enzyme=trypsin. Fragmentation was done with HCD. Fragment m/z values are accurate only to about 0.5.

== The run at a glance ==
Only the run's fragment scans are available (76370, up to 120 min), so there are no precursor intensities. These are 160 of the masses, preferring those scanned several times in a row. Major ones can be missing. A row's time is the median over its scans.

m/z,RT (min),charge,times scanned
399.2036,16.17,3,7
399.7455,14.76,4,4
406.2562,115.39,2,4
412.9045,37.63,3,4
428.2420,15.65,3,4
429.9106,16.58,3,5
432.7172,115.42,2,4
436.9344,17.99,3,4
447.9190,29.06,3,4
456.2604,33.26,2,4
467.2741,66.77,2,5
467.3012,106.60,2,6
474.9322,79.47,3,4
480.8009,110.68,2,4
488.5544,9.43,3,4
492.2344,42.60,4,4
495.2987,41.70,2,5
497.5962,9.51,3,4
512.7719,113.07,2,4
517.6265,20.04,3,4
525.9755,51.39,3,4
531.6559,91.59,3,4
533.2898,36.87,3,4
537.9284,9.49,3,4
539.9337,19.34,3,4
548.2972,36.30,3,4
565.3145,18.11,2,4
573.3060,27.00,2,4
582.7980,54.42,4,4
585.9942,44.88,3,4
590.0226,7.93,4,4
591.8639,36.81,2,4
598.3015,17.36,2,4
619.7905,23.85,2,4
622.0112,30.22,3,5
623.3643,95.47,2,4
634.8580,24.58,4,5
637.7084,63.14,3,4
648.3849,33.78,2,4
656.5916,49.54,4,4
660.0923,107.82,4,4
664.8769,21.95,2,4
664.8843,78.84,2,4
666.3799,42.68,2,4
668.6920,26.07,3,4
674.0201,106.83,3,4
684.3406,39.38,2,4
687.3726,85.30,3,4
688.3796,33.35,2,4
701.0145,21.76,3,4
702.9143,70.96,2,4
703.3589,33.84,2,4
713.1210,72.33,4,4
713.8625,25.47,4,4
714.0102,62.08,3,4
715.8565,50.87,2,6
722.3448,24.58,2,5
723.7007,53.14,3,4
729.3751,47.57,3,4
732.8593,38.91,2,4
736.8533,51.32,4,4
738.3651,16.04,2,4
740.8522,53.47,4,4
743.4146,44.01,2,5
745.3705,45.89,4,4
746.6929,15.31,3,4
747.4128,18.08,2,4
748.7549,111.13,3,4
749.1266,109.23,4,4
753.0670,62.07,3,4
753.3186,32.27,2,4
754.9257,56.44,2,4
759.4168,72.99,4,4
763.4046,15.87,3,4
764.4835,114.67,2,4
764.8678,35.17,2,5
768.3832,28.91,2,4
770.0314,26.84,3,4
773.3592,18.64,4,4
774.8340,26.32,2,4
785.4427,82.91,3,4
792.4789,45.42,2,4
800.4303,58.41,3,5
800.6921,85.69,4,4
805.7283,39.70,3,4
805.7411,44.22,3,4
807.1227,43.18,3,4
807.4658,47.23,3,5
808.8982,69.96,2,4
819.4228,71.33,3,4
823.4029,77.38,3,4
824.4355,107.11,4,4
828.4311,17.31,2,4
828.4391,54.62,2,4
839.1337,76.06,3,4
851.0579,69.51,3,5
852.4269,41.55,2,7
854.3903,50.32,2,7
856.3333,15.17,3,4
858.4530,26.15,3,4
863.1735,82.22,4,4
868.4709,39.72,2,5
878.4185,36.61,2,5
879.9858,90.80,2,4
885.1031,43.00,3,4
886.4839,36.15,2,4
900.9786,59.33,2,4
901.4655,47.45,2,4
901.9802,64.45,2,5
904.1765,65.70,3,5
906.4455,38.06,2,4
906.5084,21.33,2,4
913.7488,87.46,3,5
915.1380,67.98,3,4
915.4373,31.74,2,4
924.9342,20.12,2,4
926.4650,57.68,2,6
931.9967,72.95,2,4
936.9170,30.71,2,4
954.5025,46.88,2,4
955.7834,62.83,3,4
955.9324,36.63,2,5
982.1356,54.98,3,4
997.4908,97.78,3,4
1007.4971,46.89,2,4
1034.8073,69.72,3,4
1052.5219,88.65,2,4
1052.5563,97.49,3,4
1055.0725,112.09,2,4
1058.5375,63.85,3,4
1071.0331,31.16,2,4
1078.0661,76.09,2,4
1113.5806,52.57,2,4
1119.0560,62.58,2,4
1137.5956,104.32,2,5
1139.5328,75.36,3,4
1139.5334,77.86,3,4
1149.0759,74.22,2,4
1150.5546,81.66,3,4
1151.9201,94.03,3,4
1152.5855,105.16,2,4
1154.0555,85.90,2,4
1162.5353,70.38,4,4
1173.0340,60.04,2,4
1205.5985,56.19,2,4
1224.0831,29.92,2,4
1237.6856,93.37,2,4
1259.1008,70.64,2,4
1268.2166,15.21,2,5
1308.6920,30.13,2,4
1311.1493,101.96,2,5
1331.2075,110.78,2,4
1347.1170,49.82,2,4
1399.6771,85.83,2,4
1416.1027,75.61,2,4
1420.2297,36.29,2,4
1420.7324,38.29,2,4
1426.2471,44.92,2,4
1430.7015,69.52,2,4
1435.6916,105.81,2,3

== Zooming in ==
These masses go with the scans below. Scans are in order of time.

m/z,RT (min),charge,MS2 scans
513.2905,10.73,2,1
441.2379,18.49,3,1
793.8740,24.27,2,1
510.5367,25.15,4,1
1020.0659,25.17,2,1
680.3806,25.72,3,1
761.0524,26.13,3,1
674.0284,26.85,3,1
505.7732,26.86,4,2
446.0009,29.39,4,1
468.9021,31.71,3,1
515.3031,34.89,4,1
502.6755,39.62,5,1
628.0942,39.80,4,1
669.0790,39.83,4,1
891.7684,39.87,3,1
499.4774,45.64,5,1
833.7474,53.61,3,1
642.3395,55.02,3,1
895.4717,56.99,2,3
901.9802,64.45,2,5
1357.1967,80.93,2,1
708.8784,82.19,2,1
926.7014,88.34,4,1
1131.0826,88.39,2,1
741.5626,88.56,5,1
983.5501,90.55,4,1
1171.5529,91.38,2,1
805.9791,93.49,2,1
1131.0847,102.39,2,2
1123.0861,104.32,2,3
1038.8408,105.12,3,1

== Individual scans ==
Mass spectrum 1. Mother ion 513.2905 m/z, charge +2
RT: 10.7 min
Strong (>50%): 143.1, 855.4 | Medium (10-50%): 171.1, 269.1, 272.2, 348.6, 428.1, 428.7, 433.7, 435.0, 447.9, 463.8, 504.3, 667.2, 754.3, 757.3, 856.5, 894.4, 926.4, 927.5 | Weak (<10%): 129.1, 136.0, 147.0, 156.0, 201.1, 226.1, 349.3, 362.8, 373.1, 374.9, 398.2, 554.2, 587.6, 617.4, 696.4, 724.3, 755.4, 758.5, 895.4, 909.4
Best candidate: VATSLREHI [very strong]
Assignments:
m/z 269.1: y2
m/z 398.2: y3
m/z 554.2: y4
m/z 667.2: y5
m/z 754.3: y6
m/z 855.4: y7
m/z 428.1: y7^2+
m/z 926.4: y8
m/z 463.8: y8^2+
m/z 171.1: b2
m/z 272.2: b3
m/z 757.3: b7
m/z 894.4: b8
m/z 447.9: b8^2+
m/z 909.4: y8-NH3
m/z 143.1: a2
m/z 504.3: parent-H2O^2+
m/z 755.4: y6 isotope
m/z 758.5: b7 isotope
m/z 856.5: y7 isotope
m/z 895.4: b8 isotope
m/z 927.5: y8 isotope

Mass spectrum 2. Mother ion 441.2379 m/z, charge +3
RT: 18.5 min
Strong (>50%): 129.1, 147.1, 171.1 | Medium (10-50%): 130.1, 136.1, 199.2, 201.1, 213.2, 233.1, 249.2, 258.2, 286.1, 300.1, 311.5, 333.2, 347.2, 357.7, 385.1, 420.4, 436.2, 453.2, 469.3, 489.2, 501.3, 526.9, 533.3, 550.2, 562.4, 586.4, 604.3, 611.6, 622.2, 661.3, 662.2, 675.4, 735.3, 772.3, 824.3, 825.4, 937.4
Best candidate: VVADLYKADAEK [very strong]
Assignments:
m/z 147.1: y1
m/z 347.2: y3
m/z 533.3: y5
m/z 824.3: y7
m/z 937.4: y8
m/z 469.3: y8^2+
m/z 526.9: y9^2+
m/z 562.4: y10^2+
m/z 611.6: y11^2+
m/z 199.2: b2
m/z 385.1: b4
m/z 129.1: y1-H2O
m/z 171.1: a2
m/z 661.3: y6 or b6
m/z 136.1: imm Y
m/z 825.4: y7 isotope

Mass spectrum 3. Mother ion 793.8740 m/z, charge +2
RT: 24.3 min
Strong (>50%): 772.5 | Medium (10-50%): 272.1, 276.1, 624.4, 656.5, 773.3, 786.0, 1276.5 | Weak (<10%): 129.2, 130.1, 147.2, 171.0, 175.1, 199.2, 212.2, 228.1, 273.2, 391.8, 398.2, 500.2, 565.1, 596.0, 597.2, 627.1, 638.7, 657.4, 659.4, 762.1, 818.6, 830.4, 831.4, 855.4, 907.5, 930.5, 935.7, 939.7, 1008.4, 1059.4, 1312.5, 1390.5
Best candidate: ESGSPAQEFSKYQ(deam)K [very weak]
Assignments:
m/z 147.2: y1
m/z 276.1: y2
m/z 930.5: y7
m/z 656.5: b12^2+
m/z 129.2: y1-H2O
m/z 199.2: b2-H2O

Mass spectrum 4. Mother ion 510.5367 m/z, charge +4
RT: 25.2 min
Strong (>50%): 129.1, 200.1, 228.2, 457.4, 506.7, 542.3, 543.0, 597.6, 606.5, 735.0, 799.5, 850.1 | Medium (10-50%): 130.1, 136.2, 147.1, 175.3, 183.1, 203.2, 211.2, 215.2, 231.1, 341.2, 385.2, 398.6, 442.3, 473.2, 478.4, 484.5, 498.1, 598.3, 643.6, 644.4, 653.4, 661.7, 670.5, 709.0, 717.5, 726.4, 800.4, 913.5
Best candidate: LNITEEQQAVLNRKGPTK [very strong]
Assignments:
m/z 147.1: y1
m/z 913.5: y8
m/z 457.4: y8^2+
m/z 506.7: y9^2+
m/z 542.3: y10^2+
m/z 606.5: y11^2+
m/z 670.5: y12^2+
m/z 735.0: y13^2+
m/z 799.5: y14^2+
m/z 850.1: y15^2+
m/z 228.2: b2
m/z 341.2: b3
m/z 442.3: b4
m/z 598.3: b16^3+
m/z 129.1: y1-H2O
m/z 231.1: y2-NH3
m/z 385.2: y4-NH3
m/z 484.5: y13-H2O^3+
m/z 211.2: b2-NH3
m/z 200.1: a2

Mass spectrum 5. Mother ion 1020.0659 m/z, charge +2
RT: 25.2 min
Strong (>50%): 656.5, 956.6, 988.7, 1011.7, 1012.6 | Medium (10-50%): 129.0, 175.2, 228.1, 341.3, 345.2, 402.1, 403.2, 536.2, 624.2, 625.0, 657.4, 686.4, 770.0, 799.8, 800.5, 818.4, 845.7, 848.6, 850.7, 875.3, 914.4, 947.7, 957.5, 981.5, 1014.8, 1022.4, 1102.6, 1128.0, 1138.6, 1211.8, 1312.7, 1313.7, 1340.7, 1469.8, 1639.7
The same neutral mass as scan 4, at another charge and at about the same time. The peaks in common include scan 4's b2, b3 and y14^2+.
Best candidate: LNITEEQQAVLNRKGPTK [very strong]
Assignments:
m/z 345.2: y3
m/z 402.1: y4
m/z 686.4: y6
m/z 800.5: y7
m/z 1012.6: y9
m/z 1211.8: y11
m/z 799.8: y14^2+
m/z 228.1: b2
m/z 341.3: b3
m/z 956.6: b8
m/z 129.0: y1-H2O
m/z 957.5: b8 isotope

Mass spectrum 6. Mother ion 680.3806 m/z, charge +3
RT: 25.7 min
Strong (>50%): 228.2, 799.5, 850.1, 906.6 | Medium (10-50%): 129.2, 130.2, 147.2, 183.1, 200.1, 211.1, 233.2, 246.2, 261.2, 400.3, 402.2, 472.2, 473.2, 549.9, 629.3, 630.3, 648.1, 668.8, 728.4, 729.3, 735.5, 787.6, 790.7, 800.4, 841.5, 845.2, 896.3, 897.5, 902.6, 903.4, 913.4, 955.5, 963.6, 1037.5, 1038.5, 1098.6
The same neutral mass as scan 4, in a different charge state. Shared peaks include that scan's b2, y1, y8, y14^2+ and y15^2+.
Best candidate: LNITEEQQAVLNRKGPTK [very strong]
Assignments:
m/z 147.2: y1
m/z 402.2: y4
m/z 913.4: y8
m/z 799.5: y14^2+
m/z 850.1: y15^2+
m/z 906.6: y16^2+
m/z 963.6: y17^2+
m/z 228.2: b2
m/z 129.2: y1-H2O
m/z 211.1: b2-NH3
m/z 200.1: a2

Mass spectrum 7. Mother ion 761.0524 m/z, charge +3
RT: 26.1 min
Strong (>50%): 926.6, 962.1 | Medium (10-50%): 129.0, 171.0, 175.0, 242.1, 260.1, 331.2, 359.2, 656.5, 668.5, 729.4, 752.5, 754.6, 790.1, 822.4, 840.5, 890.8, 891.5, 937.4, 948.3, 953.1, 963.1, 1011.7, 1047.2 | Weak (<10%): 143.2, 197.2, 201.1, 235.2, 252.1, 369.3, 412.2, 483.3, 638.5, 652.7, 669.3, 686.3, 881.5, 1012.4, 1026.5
Best candidate: STAVAATTAPTSVADDAPPPERR [very strong]
Assignments:
m/z 175.0: y1
m/z 331.2: y2
m/z 822.4: y7
m/z 937.4: y8
m/z 754.6: y14^2+
m/z 790.1: y15^2+
m/z 840.5: y16^2+
m/z 890.8: y17^2+
m/z 926.6: y18^2+
m/z 962.1: y19^2+
m/z 1011.7: y20^2+
m/z 1047.2: y21^2+
m/z 260.1: b3
m/z 359.2: b4
m/z 953.1: y19-H2O^2+
m/z 171.0: b2-H2O
m/z 242.1: b3-H2O
m/z 412.2: b5-H2O
m/z 483.3: b6-H2O
m/z 686.3: b8-NH3

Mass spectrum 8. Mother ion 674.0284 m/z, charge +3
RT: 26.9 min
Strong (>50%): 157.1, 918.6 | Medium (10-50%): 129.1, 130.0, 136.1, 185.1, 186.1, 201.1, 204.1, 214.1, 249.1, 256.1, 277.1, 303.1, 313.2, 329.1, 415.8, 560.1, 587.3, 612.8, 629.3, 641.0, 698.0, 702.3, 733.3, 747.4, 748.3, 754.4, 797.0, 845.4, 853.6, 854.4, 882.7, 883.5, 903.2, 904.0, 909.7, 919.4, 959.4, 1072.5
Best candidate: AIAEQLKYTGN(deam)KDAAAAVGK [strong]
Assignments:
m/z 204.1: y2
m/z 303.1: y3
m/z 587.3: y7
m/z 702.3: y8
m/z 415.8: y9^2+
m/z 698.0: y14^2+
m/z 918.6: y18^2+
m/z 612.8: y18^3+
m/z 185.1: b2
m/z 256.1: b3
m/z 129.1: y1-H2O
m/z 157.1: a2
m/z 754.4: b7 or y15^2+
m/z 136.1: imm Y

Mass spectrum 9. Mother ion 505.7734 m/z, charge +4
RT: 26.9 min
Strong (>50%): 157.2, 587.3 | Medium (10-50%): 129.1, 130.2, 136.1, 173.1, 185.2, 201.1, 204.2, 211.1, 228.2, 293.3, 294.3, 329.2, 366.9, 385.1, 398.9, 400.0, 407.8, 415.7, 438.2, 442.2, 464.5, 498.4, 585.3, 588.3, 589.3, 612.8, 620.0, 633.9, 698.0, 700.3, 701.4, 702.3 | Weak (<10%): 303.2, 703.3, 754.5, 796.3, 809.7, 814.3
Same neutral mass as scan 8, in a different charge state and at about the same time. Shared peaks include that scan's b2, y2, y3, y7, y8, y9^2+, y14^2+ and y18^3+.
Best candidate: AIAEQLKYTGN(deam)KDAAAAVGK [strong]
Assignments:
m/z 204.2: y2
m/z 303.2: y3
m/z 587.3: y7
m/z 294.3: y7^2+
m/z 702.3: y8
m/z 415.7: y9^2+
m/z 633.9: y13^2+
m/z 698.0: y14^2+
m/z 612.8: y18^3+
m/z 185.2: b2
m/z 385.1: b4
m/z 129.1: y1-H2O
m/z 498.4: y6-H2O
m/z 157.2: a2
m/z 228.2: a3
m/z 754.5: b7 or y15^2+
m/z 136.1: imm Y
m/z 588.3: y7 isotope
m/z 703.3: y8 isotope

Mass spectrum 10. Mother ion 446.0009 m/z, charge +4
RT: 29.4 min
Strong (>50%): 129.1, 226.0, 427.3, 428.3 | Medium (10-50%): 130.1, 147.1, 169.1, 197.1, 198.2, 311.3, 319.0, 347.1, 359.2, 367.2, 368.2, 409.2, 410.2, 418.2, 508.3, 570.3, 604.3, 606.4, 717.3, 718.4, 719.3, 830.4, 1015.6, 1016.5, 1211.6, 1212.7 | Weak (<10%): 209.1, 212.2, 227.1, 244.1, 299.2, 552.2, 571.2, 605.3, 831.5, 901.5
Best candidate: TDKPQPVNALLKEAEK [very strong]
Assignments:
m/z 147.1: y1
m/z 347.1: y3
m/z 604.3: y5
m/z 717.3: y6
m/z 359.2: y6^2+
m/z 830.4: y7
m/z 901.5: y8
m/z 1015.6: y9
m/z 508.3: y9^2+
m/z 1211.6: y11
m/z 606.4: y11^2+
m/z 570.3: b5
m/z 129.1: y1-H2O
m/z 552.2: b5-H2O
m/z 605.3: y5 isotope
m/z 1016.5: y9 isotope
m/z 1212.7: y11 isotope

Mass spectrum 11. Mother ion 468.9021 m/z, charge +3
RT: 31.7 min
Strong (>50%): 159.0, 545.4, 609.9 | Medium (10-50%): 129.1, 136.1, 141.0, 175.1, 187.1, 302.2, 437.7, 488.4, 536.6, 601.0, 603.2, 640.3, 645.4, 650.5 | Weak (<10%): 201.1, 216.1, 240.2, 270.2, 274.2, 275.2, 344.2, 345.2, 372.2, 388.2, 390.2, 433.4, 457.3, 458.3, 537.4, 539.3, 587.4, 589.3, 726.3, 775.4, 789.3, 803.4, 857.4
Best candidate: DAENTMRELAVR [very strong]
Assignments:
m/z 175.1: y1
m/z 274.2: y2
m/z 345.2: y3
m/z 458.3: y4
m/z 587.4: y5
m/z 372.2: y6^2+
m/z 437.7: y7^2+
m/z 488.4: y8^2+
m/z 545.4: y9^2+
m/z 609.9: y10^2+
m/z 645.4: y11^2+
m/z 187.1: b2
m/z 601.0: y10-H2O^2+
m/z 159.0: a2

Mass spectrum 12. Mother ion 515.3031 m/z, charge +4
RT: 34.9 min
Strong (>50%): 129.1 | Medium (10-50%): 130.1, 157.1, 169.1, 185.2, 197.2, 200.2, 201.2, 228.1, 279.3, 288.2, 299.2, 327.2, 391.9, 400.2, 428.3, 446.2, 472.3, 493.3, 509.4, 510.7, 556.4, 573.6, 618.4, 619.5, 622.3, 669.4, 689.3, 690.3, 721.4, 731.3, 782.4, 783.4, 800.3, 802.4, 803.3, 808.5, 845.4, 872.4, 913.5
Best candidate: KLNAEIIKPVFLDEKNGK with an M+2 precursor [very strong]
Assignments:
m/z 446.2: y4
m/z 288.2: y5^2+
m/z 690.3: y6
m/z 573.6: y10^2+
m/z 556.4: b5
m/z 669.4: b6
m/z 782.4: b7
m/z 391.9: b7^2+
m/z 129.1: y1-H2O
m/z 618.4: b16^3+ or b11-H2O^2+
m/z 510.7: parent-H2O^4+

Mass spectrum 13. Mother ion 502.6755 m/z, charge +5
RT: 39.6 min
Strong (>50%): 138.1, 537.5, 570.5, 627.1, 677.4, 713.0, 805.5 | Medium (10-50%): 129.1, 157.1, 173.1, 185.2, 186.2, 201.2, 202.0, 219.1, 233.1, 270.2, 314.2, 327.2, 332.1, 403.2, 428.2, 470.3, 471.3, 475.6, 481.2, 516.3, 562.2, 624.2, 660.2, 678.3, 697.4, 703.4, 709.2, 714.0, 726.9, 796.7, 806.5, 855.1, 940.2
Best candidate: AM(ox)LAEVGLVGKAPGRYNLHLGGNR [very strong]
Assignments:
m/z 516.3: y5
m/z 327.2: y6^2+
m/z 677.4: y12^2+
m/z 713.0: y13^2+
m/z 475.6: y13^3+
m/z 805.5: y15^2+
m/z 537.5: y15^3+
m/z 855.1: y16^2+
m/z 940.2: y18^2+
m/z 660.2: y19^3+
m/z 726.9: y21^3+
m/z 219.1: b2
m/z 332.1: b3
m/z 157.1: y1-H2O
m/z 201.2: b2-H2O
m/z 314.2: b3-H2O
m/z 403.2: y4 or b4
m/z 627.1: y18^3+ or b13^2+
m/z 703.4: y20^3+ or b20^3+

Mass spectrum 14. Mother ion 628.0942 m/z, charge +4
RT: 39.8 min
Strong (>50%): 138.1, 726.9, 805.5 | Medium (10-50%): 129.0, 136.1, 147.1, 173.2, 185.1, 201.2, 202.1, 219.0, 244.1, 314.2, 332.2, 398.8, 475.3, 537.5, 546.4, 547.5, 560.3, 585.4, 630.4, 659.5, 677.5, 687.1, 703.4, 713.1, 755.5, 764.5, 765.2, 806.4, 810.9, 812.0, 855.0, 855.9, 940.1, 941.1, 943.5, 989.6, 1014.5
The same neutral mass as scan 13, in a different charge state and at about the same time. Recurring here: that scan's b3, y12^2+, y13^2+, y15^2+, y15^3+, y16^2+, y18^2+ and y21^3+.
Best candidate: AM(ox)LAEVGLVGKAPGRYNLHLGGNR [strong]
Assignments:
m/z 677.5: y12^2+
m/z 713.1: y13^2+
m/z 805.5: y15^2+
m/z 537.5: y15^3+
m/z 855.0: y16^2+
m/z 940.1: y18^2+
m/z 989.6: y19^2+
m/z 726.9: y21^3+
m/z 764.5: y22^3+
m/z 219.0: b2
m/z 332.2: b3
m/z 201.2: b2-H2O
m/z 314.2: b3-H2O
m/z 703.4: y20^3+ or b20^3+
m/z 136.1: imm Y

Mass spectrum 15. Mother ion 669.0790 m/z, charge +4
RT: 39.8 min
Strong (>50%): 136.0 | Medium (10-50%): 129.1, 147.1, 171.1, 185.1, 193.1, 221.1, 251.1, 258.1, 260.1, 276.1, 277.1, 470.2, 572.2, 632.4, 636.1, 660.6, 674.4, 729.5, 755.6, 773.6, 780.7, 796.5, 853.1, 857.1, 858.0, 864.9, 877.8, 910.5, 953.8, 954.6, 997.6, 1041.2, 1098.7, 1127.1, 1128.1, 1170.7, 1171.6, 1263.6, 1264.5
Best candidate: IGYSGDSSSDISLKPLNYEQKDEK [very strong]
Assignments:
m/z 147.1: y1
m/z 276.1: y2
m/z 260.1: y4^2+
m/z 470.2: y7^2+
m/z 1263.6: y10
m/z 632.4: y10^2+
m/z 796.5: y13^2+
m/z 853.1: y14^2+
m/z 910.5: y15^2+
m/z 953.8: y16^2+
m/z 997.6: y17^2+
m/z 1041.2: y18^2+
m/z 1098.7: y19^2+
m/z 1127.1: y20^2+
m/z 1170.7: y21^2+
m/z 780.7: y21^3+
m/z 171.1: b2
m/z 129.1: y1-H2O
m/z 258.1: y2-H2O
m/z 136.0: imm Y
m/z 1264.5: y10 isotope

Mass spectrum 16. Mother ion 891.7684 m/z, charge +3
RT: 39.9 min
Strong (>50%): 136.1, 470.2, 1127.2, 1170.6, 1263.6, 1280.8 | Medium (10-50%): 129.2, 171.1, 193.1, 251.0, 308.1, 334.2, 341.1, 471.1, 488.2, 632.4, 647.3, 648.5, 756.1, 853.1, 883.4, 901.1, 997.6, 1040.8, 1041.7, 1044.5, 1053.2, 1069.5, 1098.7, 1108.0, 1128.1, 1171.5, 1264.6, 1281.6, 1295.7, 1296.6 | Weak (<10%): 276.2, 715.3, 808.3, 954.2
Same neutral mass as scan 15, in a different charge state and at about the same time. Recurring here: scan 15's y10, y10^2+, y14^2+, y16^2+, y17^2+, y19^2+, y20^2+ and y21^2+.
Best candidate: IGYSGDSSSDISLKPLNYEQKDEK [very strong]
Assignments:
m/z 276.2: y2
m/z 647.3: y5
m/z 470.2: y7^2+
m/z 1263.6: y10
m/z 632.4: y10^2+
m/z 853.1: y14^2+
m/z 954.2: y16^2+
m/z 997.6: y17^2+
m/z 1098.7: y19^2+
m/z 1127.2: y20^2+
m/z 1170.6: y21^2+
m/z 1280.8: y23^2+
m/z 171.1: b2
m/z 334.2: b3
m/z 129.2: y1-H2O
m/z 136.1: imm Y
m/z 1264.6: y10 isotope

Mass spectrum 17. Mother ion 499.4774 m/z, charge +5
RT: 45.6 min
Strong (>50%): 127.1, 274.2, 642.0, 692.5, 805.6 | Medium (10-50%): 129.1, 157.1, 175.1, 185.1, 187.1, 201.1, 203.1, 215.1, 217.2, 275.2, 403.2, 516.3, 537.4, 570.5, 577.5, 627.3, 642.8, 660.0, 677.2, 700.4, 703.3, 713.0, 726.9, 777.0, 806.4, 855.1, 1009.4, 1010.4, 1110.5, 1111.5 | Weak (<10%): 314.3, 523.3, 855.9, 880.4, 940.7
Compared with scan 13, the neutral mass is about 15.99 Da lighter. The peaks in common include scan 13's y12^2+, y13^2+, y15^2+, y15^3+, y16^2+ and y21^3+. Shifted by that mass: scan 13's b2 to 203.1.
Best candidate: AMLAEVGLVGKAPGRYNLHLGGNR [very strong]
Assignments:
m/z 175.1: y1
m/z 403.2: y4
m/z 880.4: y8
m/z 677.2: y12^2+
m/z 713.0: y13^2+
m/z 777.0: y14^2+
m/z 805.6: y15^2+
m/z 537.4: y15^3+
m/z 855.1: y16^2+
m/z 627.3: y18^3+
m/z 703.3: y20^3+
m/z 726.9: y21^3+
m/z 203.1: b2
m/z 157.1: y1-H2O
m/z 185.1: b2-H2O
m/z 516.3: y5 or b5
m/z 660.0: y19^3+ or b19^3+

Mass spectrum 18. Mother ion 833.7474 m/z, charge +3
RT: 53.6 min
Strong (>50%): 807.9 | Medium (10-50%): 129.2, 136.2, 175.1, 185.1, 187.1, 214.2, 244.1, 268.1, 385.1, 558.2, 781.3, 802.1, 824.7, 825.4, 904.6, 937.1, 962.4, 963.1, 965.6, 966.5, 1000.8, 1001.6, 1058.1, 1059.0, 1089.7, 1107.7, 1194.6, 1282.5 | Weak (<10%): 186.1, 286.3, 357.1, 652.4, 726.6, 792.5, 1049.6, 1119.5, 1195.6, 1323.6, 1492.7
Best candidate: ATIVNAGSSDFLEGEQVEYSRVK [strong]
Assignments:
m/z 652.4: y5
m/z 781.3: y6
m/z 1194.6: y10
m/z 1323.6: y11
m/z 792.5: y13^2+
m/z 937.1: y16^2+
m/z 965.6: y17^2+
m/z 1000.8: y18^2+
m/z 1058.1: y19^2+
m/z 1107.7: y20^2+
m/z 286.3: b3
m/z 385.1: b4
m/z 1049.6: b20^2+
m/z 1119.5: y9-H2O
m/z 268.1: b3-H2O
m/z 357.1: a4
m/z 136.2: imm Y
m/z 1195.6: y10 isotope

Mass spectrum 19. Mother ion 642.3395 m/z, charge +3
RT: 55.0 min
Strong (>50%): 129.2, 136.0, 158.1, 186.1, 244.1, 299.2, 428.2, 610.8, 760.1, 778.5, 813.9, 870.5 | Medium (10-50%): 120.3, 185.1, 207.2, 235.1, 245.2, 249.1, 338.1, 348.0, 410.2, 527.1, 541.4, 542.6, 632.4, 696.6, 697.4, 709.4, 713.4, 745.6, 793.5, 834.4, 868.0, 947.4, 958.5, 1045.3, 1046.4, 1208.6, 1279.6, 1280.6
Best candidate: NALAYLAYSDKVVEGSPK [very strong]
Assignments:
m/z 244.1: y2
m/z 958.5: y9
m/z 1208.6: y11
m/z 1279.6: y12
m/z 778.5: y14^2+
m/z 813.9: y15^2+
m/z 870.5: y16^2+
m/z 186.1: b2
m/z 299.2: b3
m/z 158.1: a2
m/z 696.6: y13^2+ or b13-NH3^2+
m/z 136.0: imm Y
m/z 1280.6: y12 isotope

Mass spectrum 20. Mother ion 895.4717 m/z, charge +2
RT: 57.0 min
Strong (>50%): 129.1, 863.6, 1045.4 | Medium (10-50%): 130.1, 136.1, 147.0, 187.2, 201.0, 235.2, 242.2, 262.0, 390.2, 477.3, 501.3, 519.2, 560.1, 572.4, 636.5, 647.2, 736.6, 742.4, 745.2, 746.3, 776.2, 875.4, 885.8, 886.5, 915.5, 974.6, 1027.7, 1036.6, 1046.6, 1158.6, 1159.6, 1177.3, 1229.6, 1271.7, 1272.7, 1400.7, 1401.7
Best candidate: M(ox)NKEILAVVEAVSNEK [very strong]
Assignments:
m/z 147.0: y1
m/z 477.3: y4
m/z 647.2: y6
m/z 776.2: y7
m/z 875.4: y8
m/z 974.6: y9
m/z 1045.4: y10
m/z 1158.6: y11
m/z 1271.7: y12
m/z 636.5: y12^2+
m/z 1400.7: y13
m/z 262.0: b2
m/z 519.2: b4
m/z 745.2: b6
m/z 915.5: b8
m/z 572.4: b10^2+
m/z 129.1: y1-H2O
m/z 501.3: b4-H2O
m/z 390.2: y3 or b3
m/z 886.5: parent-H2O^2+
m/z 1046.6: y10 isotope
m/z 1159.6: y11 isotope
m/z 1272.7: y12 isotope
m/z 1401.7: y13 isotope

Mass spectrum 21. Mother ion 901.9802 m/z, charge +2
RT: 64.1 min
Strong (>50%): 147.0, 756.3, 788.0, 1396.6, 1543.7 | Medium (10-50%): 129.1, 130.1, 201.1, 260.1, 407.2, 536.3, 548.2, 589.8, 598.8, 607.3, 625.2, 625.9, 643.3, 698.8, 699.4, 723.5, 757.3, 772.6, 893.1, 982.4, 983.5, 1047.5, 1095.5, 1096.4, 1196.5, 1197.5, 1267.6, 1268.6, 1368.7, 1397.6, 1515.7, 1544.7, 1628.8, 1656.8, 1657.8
Best candidate: VEERELPELTAEFIK [very strong]
Assignments:
m/z 147.0: y1
m/z 260.1: y2
m/z 407.2: y3
m/z 536.3: y4
m/z 607.3: y5
m/z 1047.5: y9
m/z 723.5: y12^2+
m/z 788.0: y13^2+
m/z 643.3: b5
m/z 756.3: b6
m/z 982.4: b8
m/z 1095.5: b9
m/z 548.2: b9^2+
m/z 1196.5: b10
m/z 598.8: b10^2+
m/z 1267.6: b11
m/z 1396.6: b12
m/z 698.8: b12^2+
m/z 1543.7: b13
m/z 772.6: b13^2+
m/z 1656.8: b14
m/z 129.1: y1-H2O
m/z 625.2: b5-H2O
m/z 201.1: a2
m/z 1368.7: a12
m/z 1515.7: a13
m/z 1628.8: a14
m/z 893.1: parent-H2O^2+
m/z 757.3: b6 isotope
m/z 983.5: b8 isotope
m/z 1096.4: b9 isotope
m/z 1197.5: b10 isotope
m/z 1268.6: b11 isotope
m/z 1397.6: b12 isotope
m/z 1544.7: b13 isotope
m/z 1657.8: b14 isotope

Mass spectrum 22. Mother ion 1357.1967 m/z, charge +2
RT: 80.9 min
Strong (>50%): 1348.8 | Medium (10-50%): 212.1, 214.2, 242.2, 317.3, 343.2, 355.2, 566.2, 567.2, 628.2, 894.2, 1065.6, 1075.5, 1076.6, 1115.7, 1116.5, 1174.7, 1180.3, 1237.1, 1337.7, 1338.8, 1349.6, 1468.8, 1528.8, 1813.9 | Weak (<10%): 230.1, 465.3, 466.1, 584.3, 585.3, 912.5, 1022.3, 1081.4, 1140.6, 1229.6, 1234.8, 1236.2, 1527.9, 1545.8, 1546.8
Best candidate: QLIQTPYGSAWMYVYQRPVDGLK [very strong]
Assignments:
m/z 317.3: y3
m/z 628.2: y6
m/z 912.5: y8
m/z 1075.5: y9
m/z 1174.7: y10
m/z 1337.7: y11
m/z 1468.8: y12
m/z 1065.6: y18^2+
m/z 1116.5: y19^2+
m/z 1180.3: y20^2+
m/z 1237.1: y21^2+
m/z 242.2: b2
m/z 355.2: b3
m/z 584.3: b5
m/z 465.3: b4-H2O
m/z 466.1: b4-NH3
m/z 566.2: b5-H2O
m/z 567.2: b5-NH3
m/z 214.2: a2
m/z 1076.6: y9 isotope

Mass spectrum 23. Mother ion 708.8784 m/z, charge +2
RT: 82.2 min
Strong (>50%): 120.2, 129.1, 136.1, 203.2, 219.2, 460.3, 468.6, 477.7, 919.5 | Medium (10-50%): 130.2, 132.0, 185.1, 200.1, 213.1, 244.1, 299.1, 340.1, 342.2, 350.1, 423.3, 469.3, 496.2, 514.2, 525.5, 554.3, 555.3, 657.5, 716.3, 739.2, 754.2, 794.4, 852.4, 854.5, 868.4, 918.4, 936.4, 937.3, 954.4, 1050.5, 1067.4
Best candidate: QAVTNPQNTLFAI [very strong]
Assignments:
m/z 132.0: y1
m/z 203.2: y2
m/z 350.1: y3
m/z 200.1: b2
m/z 299.1: b3
m/z 514.2: b5
m/z 739.2: b7
m/z 954.4: b9
m/z 1067.4: b10
m/z 185.1: y2-H2O
m/z 496.2: b5-H2O
m/z 936.4: b9-H2O
m/z 1050.5: b10-NH3
m/z 120.2: imm F

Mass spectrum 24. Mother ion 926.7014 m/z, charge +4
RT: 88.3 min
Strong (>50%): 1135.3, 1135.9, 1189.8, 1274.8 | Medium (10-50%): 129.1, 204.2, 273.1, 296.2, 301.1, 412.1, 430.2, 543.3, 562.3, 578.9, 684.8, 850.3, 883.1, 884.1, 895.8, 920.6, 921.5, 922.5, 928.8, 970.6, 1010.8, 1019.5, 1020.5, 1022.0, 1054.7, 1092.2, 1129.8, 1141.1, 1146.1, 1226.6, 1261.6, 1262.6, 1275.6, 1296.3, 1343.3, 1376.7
Best candidate: HYEIVFMVHPDQSEQVPGMIERYTAAITGAEGK [strong]
Assignments:
m/z 204.2: y2
m/z 562.3: y6
m/z 883.1: y17^2+
m/z 1274.8: y24^2+
m/z 850.3: y24^3+
m/z 1343.3: y25^2+
m/z 895.8: y25^3+
m/z 1054.7: y29^3+
m/z 1092.2: y30^3+
m/z 1135.3: y31^3+
m/z 1189.8: y32^3+
m/z 301.1: b2
m/z 430.2: b3
m/z 543.3: b4
m/z 920.6: b7
m/z 1019.5: b8
m/z 578.9: b9^2+
m/z 684.8: b11^2+
m/z 970.6: b16^2+
m/z 129.1: y1-H2O
m/z 412.1: b3-H2O
m/z 273.1: a2
m/z 1010.8: b26^3+ or b17-NH3^2+
m/z 922.5: parent-H2O^4+
m/z 1020.5: b8 isotope

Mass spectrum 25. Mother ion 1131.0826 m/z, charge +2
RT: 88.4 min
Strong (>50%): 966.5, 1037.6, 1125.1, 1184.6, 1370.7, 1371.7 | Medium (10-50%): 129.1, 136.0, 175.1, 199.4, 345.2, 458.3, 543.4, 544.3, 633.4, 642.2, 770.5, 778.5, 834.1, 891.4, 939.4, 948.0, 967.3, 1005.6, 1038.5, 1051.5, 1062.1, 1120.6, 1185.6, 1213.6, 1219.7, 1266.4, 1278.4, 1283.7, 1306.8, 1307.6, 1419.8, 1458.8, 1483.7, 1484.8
Best candidate: MTDSNTQLSVM(ox)APVGAALLGLR [very strong]
Assignments:
m/z 175.1: y1
m/z 345.2: y3
m/z 458.3: y4
m/z 770.5: y8
m/z 966.5: y10
m/z 1037.6: y11
m/z 1184.6: y12
m/z 1283.7: y13
m/z 1370.7: y14
m/z 1483.7: y15
m/z 891.4: b8
m/z 1278.4: b12-NH3
m/z 642.2: y6 or y13^2+
m/z 1038.5: y11 isotope
m/z 1185.6: y12 isotope
m/z 1371.7: y14 isotope
m/z 1484.8: y15 isotope

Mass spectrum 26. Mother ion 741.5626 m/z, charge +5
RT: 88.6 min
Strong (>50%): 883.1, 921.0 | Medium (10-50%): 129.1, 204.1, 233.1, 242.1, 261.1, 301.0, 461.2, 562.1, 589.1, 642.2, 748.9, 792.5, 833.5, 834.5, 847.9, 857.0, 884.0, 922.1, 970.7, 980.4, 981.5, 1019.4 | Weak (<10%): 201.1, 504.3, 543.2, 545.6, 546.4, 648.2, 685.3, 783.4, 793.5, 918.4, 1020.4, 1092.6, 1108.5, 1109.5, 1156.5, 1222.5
Same neutral mass as scan 24, at another charge and at about the same time. Recurring here: that scan's b2, b4, b8, b16^2+, y2, y6 and y17^2+.
Best candidate: HYEIVFMVHPDQSEQVPGMIERYTAAITGAEGK [very strong]
Assignments:
m/z 204.1: y2
m/z 461.2: y5
m/z 562.1: y6
m/z 918.4: y10
m/z 834.5: y16^2+
m/z 883.1: y17^2+
m/z 589.1: y17^3+
m/z 301.0: b2
m/z 543.2: b4
m/z 642.2: b5
m/z 1019.4: b8
m/z 1156.5: b9
m/z 748.9: b12^2+
m/z 792.5: b13^2+
m/z 857.0: b14^2+
m/z 921.0: b15^2+
m/z 970.7: b16^2+
m/z 1020.4: b8 isotope

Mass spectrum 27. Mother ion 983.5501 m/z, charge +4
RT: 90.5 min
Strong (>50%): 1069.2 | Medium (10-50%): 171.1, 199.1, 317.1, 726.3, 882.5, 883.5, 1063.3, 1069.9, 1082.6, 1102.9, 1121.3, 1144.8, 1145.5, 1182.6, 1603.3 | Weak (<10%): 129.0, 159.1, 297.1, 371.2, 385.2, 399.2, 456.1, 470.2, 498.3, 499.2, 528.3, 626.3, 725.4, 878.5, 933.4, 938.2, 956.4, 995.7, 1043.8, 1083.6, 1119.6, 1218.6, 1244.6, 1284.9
Best candidate: VVADIAGVPAQINIAEVRKPELDAKLVADSITSQLER with an M+2 precursor [strong]
Assignments:
m/z 317.1: y5^2+
m/z 933.4: y8
m/z 1119.6: y10
m/z 1218.6: y11
m/z 1284.9: y23^2+
m/z 1603.3: y29^2+
m/z 1069.2: y29^3+
m/z 1121.3: y31^3+
m/z 1144.8: y32^3+
m/z 1182.6: y33^3+
m/z 1244.6: y35^3+
m/z 199.1: b2
m/z 385.2: b4
m/z 498.3: b5
m/z 626.3: b7
m/z 725.4: b8
m/z 399.2: y3-H2O
m/z 528.3: y4-NH3
m/z 171.1: a2
m/z 470.2: a5

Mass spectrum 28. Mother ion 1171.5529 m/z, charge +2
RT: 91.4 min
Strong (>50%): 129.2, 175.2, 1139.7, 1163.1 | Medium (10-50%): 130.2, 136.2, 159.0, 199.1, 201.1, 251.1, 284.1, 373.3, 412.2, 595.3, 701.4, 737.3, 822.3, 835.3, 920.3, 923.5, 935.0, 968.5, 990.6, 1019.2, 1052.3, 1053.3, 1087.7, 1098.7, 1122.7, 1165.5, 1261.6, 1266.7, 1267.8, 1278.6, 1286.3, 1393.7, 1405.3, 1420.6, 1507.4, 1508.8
Best candidate: M(ox)KDEEWNDIIETNLSSVFR [very strong]
Assignments:
m/z 175.2: y1
m/z 595.3: y5
m/z 822.3: y7
m/z 923.5: y8
m/z 1052.3: y9
m/z 1165.5: y10
m/z 1278.6: y11
m/z 1393.7: y12
m/z 1507.4: y13
m/z 835.3: b6
m/z 1261.6: y11-NH3
m/z 701.4: b11-H2O^2+
m/z 159.0: imm W
m/z 1053.3: y9 isotope

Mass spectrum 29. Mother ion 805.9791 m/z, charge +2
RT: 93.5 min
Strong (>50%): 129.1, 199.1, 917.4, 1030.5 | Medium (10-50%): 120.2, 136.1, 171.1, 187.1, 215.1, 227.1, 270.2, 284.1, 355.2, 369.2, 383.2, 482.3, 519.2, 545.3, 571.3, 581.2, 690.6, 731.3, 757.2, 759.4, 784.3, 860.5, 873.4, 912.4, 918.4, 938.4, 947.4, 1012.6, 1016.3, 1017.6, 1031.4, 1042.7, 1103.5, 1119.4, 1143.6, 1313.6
Best candidate: VVVGLLLGEVIRTNE [very strong]
Assignments:
m/z 519.2: y4
m/z 731.3: y6
m/z 860.5: y7
m/z 917.4: y8
m/z 1030.5: y9
m/z 1143.6: y10
m/z 1313.6: y12
m/z 199.1: b2
m/z 355.2: b4
m/z 171.1: a2
m/z 270.2: a3
m/z 918.4: y8 isotope
m/z 1031.4: y9 isotope

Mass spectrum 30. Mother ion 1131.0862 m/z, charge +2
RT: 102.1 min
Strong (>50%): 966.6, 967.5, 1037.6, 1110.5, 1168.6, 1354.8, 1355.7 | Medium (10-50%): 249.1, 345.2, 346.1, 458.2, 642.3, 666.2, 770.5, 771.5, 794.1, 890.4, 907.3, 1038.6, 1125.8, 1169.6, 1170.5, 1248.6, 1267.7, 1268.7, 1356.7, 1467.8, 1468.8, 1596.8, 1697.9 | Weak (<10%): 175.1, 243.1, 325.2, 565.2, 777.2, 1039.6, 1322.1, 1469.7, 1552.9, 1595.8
The same precursor as scan 25, but 14 min later. A modification may sit on another residue here, which would move the fragments between the two sites. Shared peaks include scan 25's y1, y3, y4, y8, y10 and y11.
Best candidate: M(ox)TDSNTQLSVMAPVGAALLGLR [very strong]
Assignments:
m/z 175.1: y1
m/z 345.2: y3
m/z 458.2: y4
m/z 642.3: y6
m/z 770.5: y8
m/z 966.6: y10
m/z 1037.6: y11
m/z 1168.6: y12
m/z 1267.7: y13
m/z 1354.8: y14
m/z 1467.8: y15
m/z 1595.8: y16
m/z 249.1: b2
m/z 565.2: b5
m/z 666.2: b6
m/z 794.1: b7
m/z 907.3: b8
m/z 777.2: b7-NH3
m/z 890.4: b8-NH3
m/z 771.5: y8 isotope
m/z 967.5: y10 isotope
m/z 1038.6: y11 isotope
m/z 1169.6: y12 isotope
m/z 1268.7: y13 isotope
m/z 1355.7: y14 isotope
m/z 1468.8: y15 isotope

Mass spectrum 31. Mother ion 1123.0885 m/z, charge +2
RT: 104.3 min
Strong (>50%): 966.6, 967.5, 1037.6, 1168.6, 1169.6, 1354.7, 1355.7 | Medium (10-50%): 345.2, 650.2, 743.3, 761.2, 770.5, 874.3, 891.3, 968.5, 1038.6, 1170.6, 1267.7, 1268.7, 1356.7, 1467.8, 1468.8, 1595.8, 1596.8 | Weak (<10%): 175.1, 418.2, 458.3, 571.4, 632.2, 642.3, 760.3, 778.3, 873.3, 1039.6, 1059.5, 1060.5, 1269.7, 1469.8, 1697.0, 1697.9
Relative to scan 25, this peptide measures about 15.99 Da lighter. Recurring here: that scan's b8, y1, y3, y4, y8, y10 and y11. Moved by the same mass: that scan's y12 to 1168.6, y13 to 1267.7, y14 to 1354.7, y15 to 1467.8.
Best candidate: MTDSNTQLSVMAPVGAALLGLR [very strong]
Assignments:
m/z 175.1: y1
m/z 345.2: y3
m/z 458.3: y4
m/z 571.4: y5
m/z 642.3: y6
m/z 770.5: y8
m/z 966.6: y10
m/z 1037.6: y11
m/z 1168.6: y12
m/z 1267.7: y13
m/z 1354.7: y14
m/z 1467.8: y15
m/z 1595.8: y16
m/z 1697.0: y17
m/z 650.2: b6
m/z 778.3: b7
m/z 891.3: b8
m/z 418.2: b4-NH3
m/z 632.2: b6-H2O
m/z 760.3: b7-H2O
m/z 761.2: b7-NH3
m/z 873.3: b8-H2O
m/z 874.3: b8-NH3
m/z 1059.5: b10-H2O
m/z 967.5: y10 isotope
m/z 1038.6: y11 isotope
m/z 1169.6: y12 isotope
m/z 1268.7: y13 isotope
m/z 1355.7: y14 isotope
m/z 1468.8: y15 isotope
m/z 1697.9: y17 isotope

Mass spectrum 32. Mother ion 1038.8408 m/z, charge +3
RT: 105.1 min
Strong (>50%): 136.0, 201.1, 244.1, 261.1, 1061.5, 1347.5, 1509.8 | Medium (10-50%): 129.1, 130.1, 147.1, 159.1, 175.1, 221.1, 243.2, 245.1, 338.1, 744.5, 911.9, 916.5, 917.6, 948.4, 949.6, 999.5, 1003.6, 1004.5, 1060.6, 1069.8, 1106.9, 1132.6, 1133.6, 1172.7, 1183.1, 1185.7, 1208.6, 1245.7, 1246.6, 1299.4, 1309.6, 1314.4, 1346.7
Best candidate: RIQQAFFGLFTGETEDKWGWLDQVNQ with an M+1 precursor [strong] / RIQQAFFGLFTGETEDKWGWLDQ(deam)VNQ [very weak]
Assignments, assuming the first:
m/z 147.1: y1
m/z 261.1: y2
m/z 1185.7: y20^2+
m/z 744.5: b6
m/z 948.4: b8
m/z 1061.5: b9
m/z 1208.6: b10
m/z 1309.6: b11
m/z 1106.9: b19^2+
m/z 243.2: y2-H2O
m/z 911.9: b16-H2O^2+
m/z 129.1: a1
m/z 159.1: imm W

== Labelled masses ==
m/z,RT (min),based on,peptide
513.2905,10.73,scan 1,VATSLREHI
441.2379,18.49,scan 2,VVADLYKADAEK
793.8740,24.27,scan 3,ESGSPAQEFSKYQ(deam)K (only a guess)
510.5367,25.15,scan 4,LNITEEQQAVLNRKGPTK
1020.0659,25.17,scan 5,LNITEEQQAVLNRKGPTK
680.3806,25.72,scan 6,LNITEEQQAVLNRKGPTK
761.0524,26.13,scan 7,STAVAATTAPTSVADDAPPPERR
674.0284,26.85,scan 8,AIAEQLKYTGN(deam)KDAAAAVGK
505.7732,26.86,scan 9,AIAEQLKYTGN(deam)KDAAAAVGK
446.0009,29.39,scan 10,TDKPQPVNALLKEAEK
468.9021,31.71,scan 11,DAENTMRELAVR
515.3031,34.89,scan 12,KLNAEIIKPVFLDEKNGK with an M+2 precursor
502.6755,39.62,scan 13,AM(ox)LAEVGLVGKAPGRYNLHLGGNR
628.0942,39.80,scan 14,AM(ox)LAEVGLVGKAPGRYNLHLGGNR
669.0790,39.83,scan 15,IGYSGDSSSDISLKPLNYEQKDEK
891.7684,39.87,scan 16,IGYSGDSSSDISLKPLNYEQKDEK
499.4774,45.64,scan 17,AMLAEVGLVGKAPGRYNLHLGGNR
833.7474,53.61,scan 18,ATIVNAGSSDFLEGEQVEYSRVK
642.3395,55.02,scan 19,NALAYLAYSDKVVEGSPK
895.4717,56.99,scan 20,M(ox)NKEILAVVEAVSNEK
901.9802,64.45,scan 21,VEERELPELTAEFIK
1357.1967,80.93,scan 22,QLIQTPYGSAWMYVYQRPVDGLK
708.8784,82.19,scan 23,QAVTNPQNTLFAI
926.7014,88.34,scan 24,HYEIVFMVHPDQSEQVPGMIERYTAAITGAEGK
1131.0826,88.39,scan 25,MTDSNTQLSVM(ox)APVGAALLGLR
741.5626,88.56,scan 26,HYEIVFMVHPDQSEQVPGMIERYTAAITGAEGK
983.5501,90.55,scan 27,VVADIAGVPAQINIAEVRKPELDAKLVADSITSQLER with an M+2 precursor
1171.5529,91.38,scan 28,M(ox)KDEEWNDIIETNLSSVFR
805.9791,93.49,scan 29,VVVGLLLGEVIRTNE
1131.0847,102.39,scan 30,M(ox)TDSNTQLSVMAPVGAALLGLR
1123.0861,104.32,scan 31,MTDSNTQLSVMAPVGAALLGLR
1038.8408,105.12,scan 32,RIQQAFFGLFTGETEDKWGWLDQVNQ with an M+1 precursor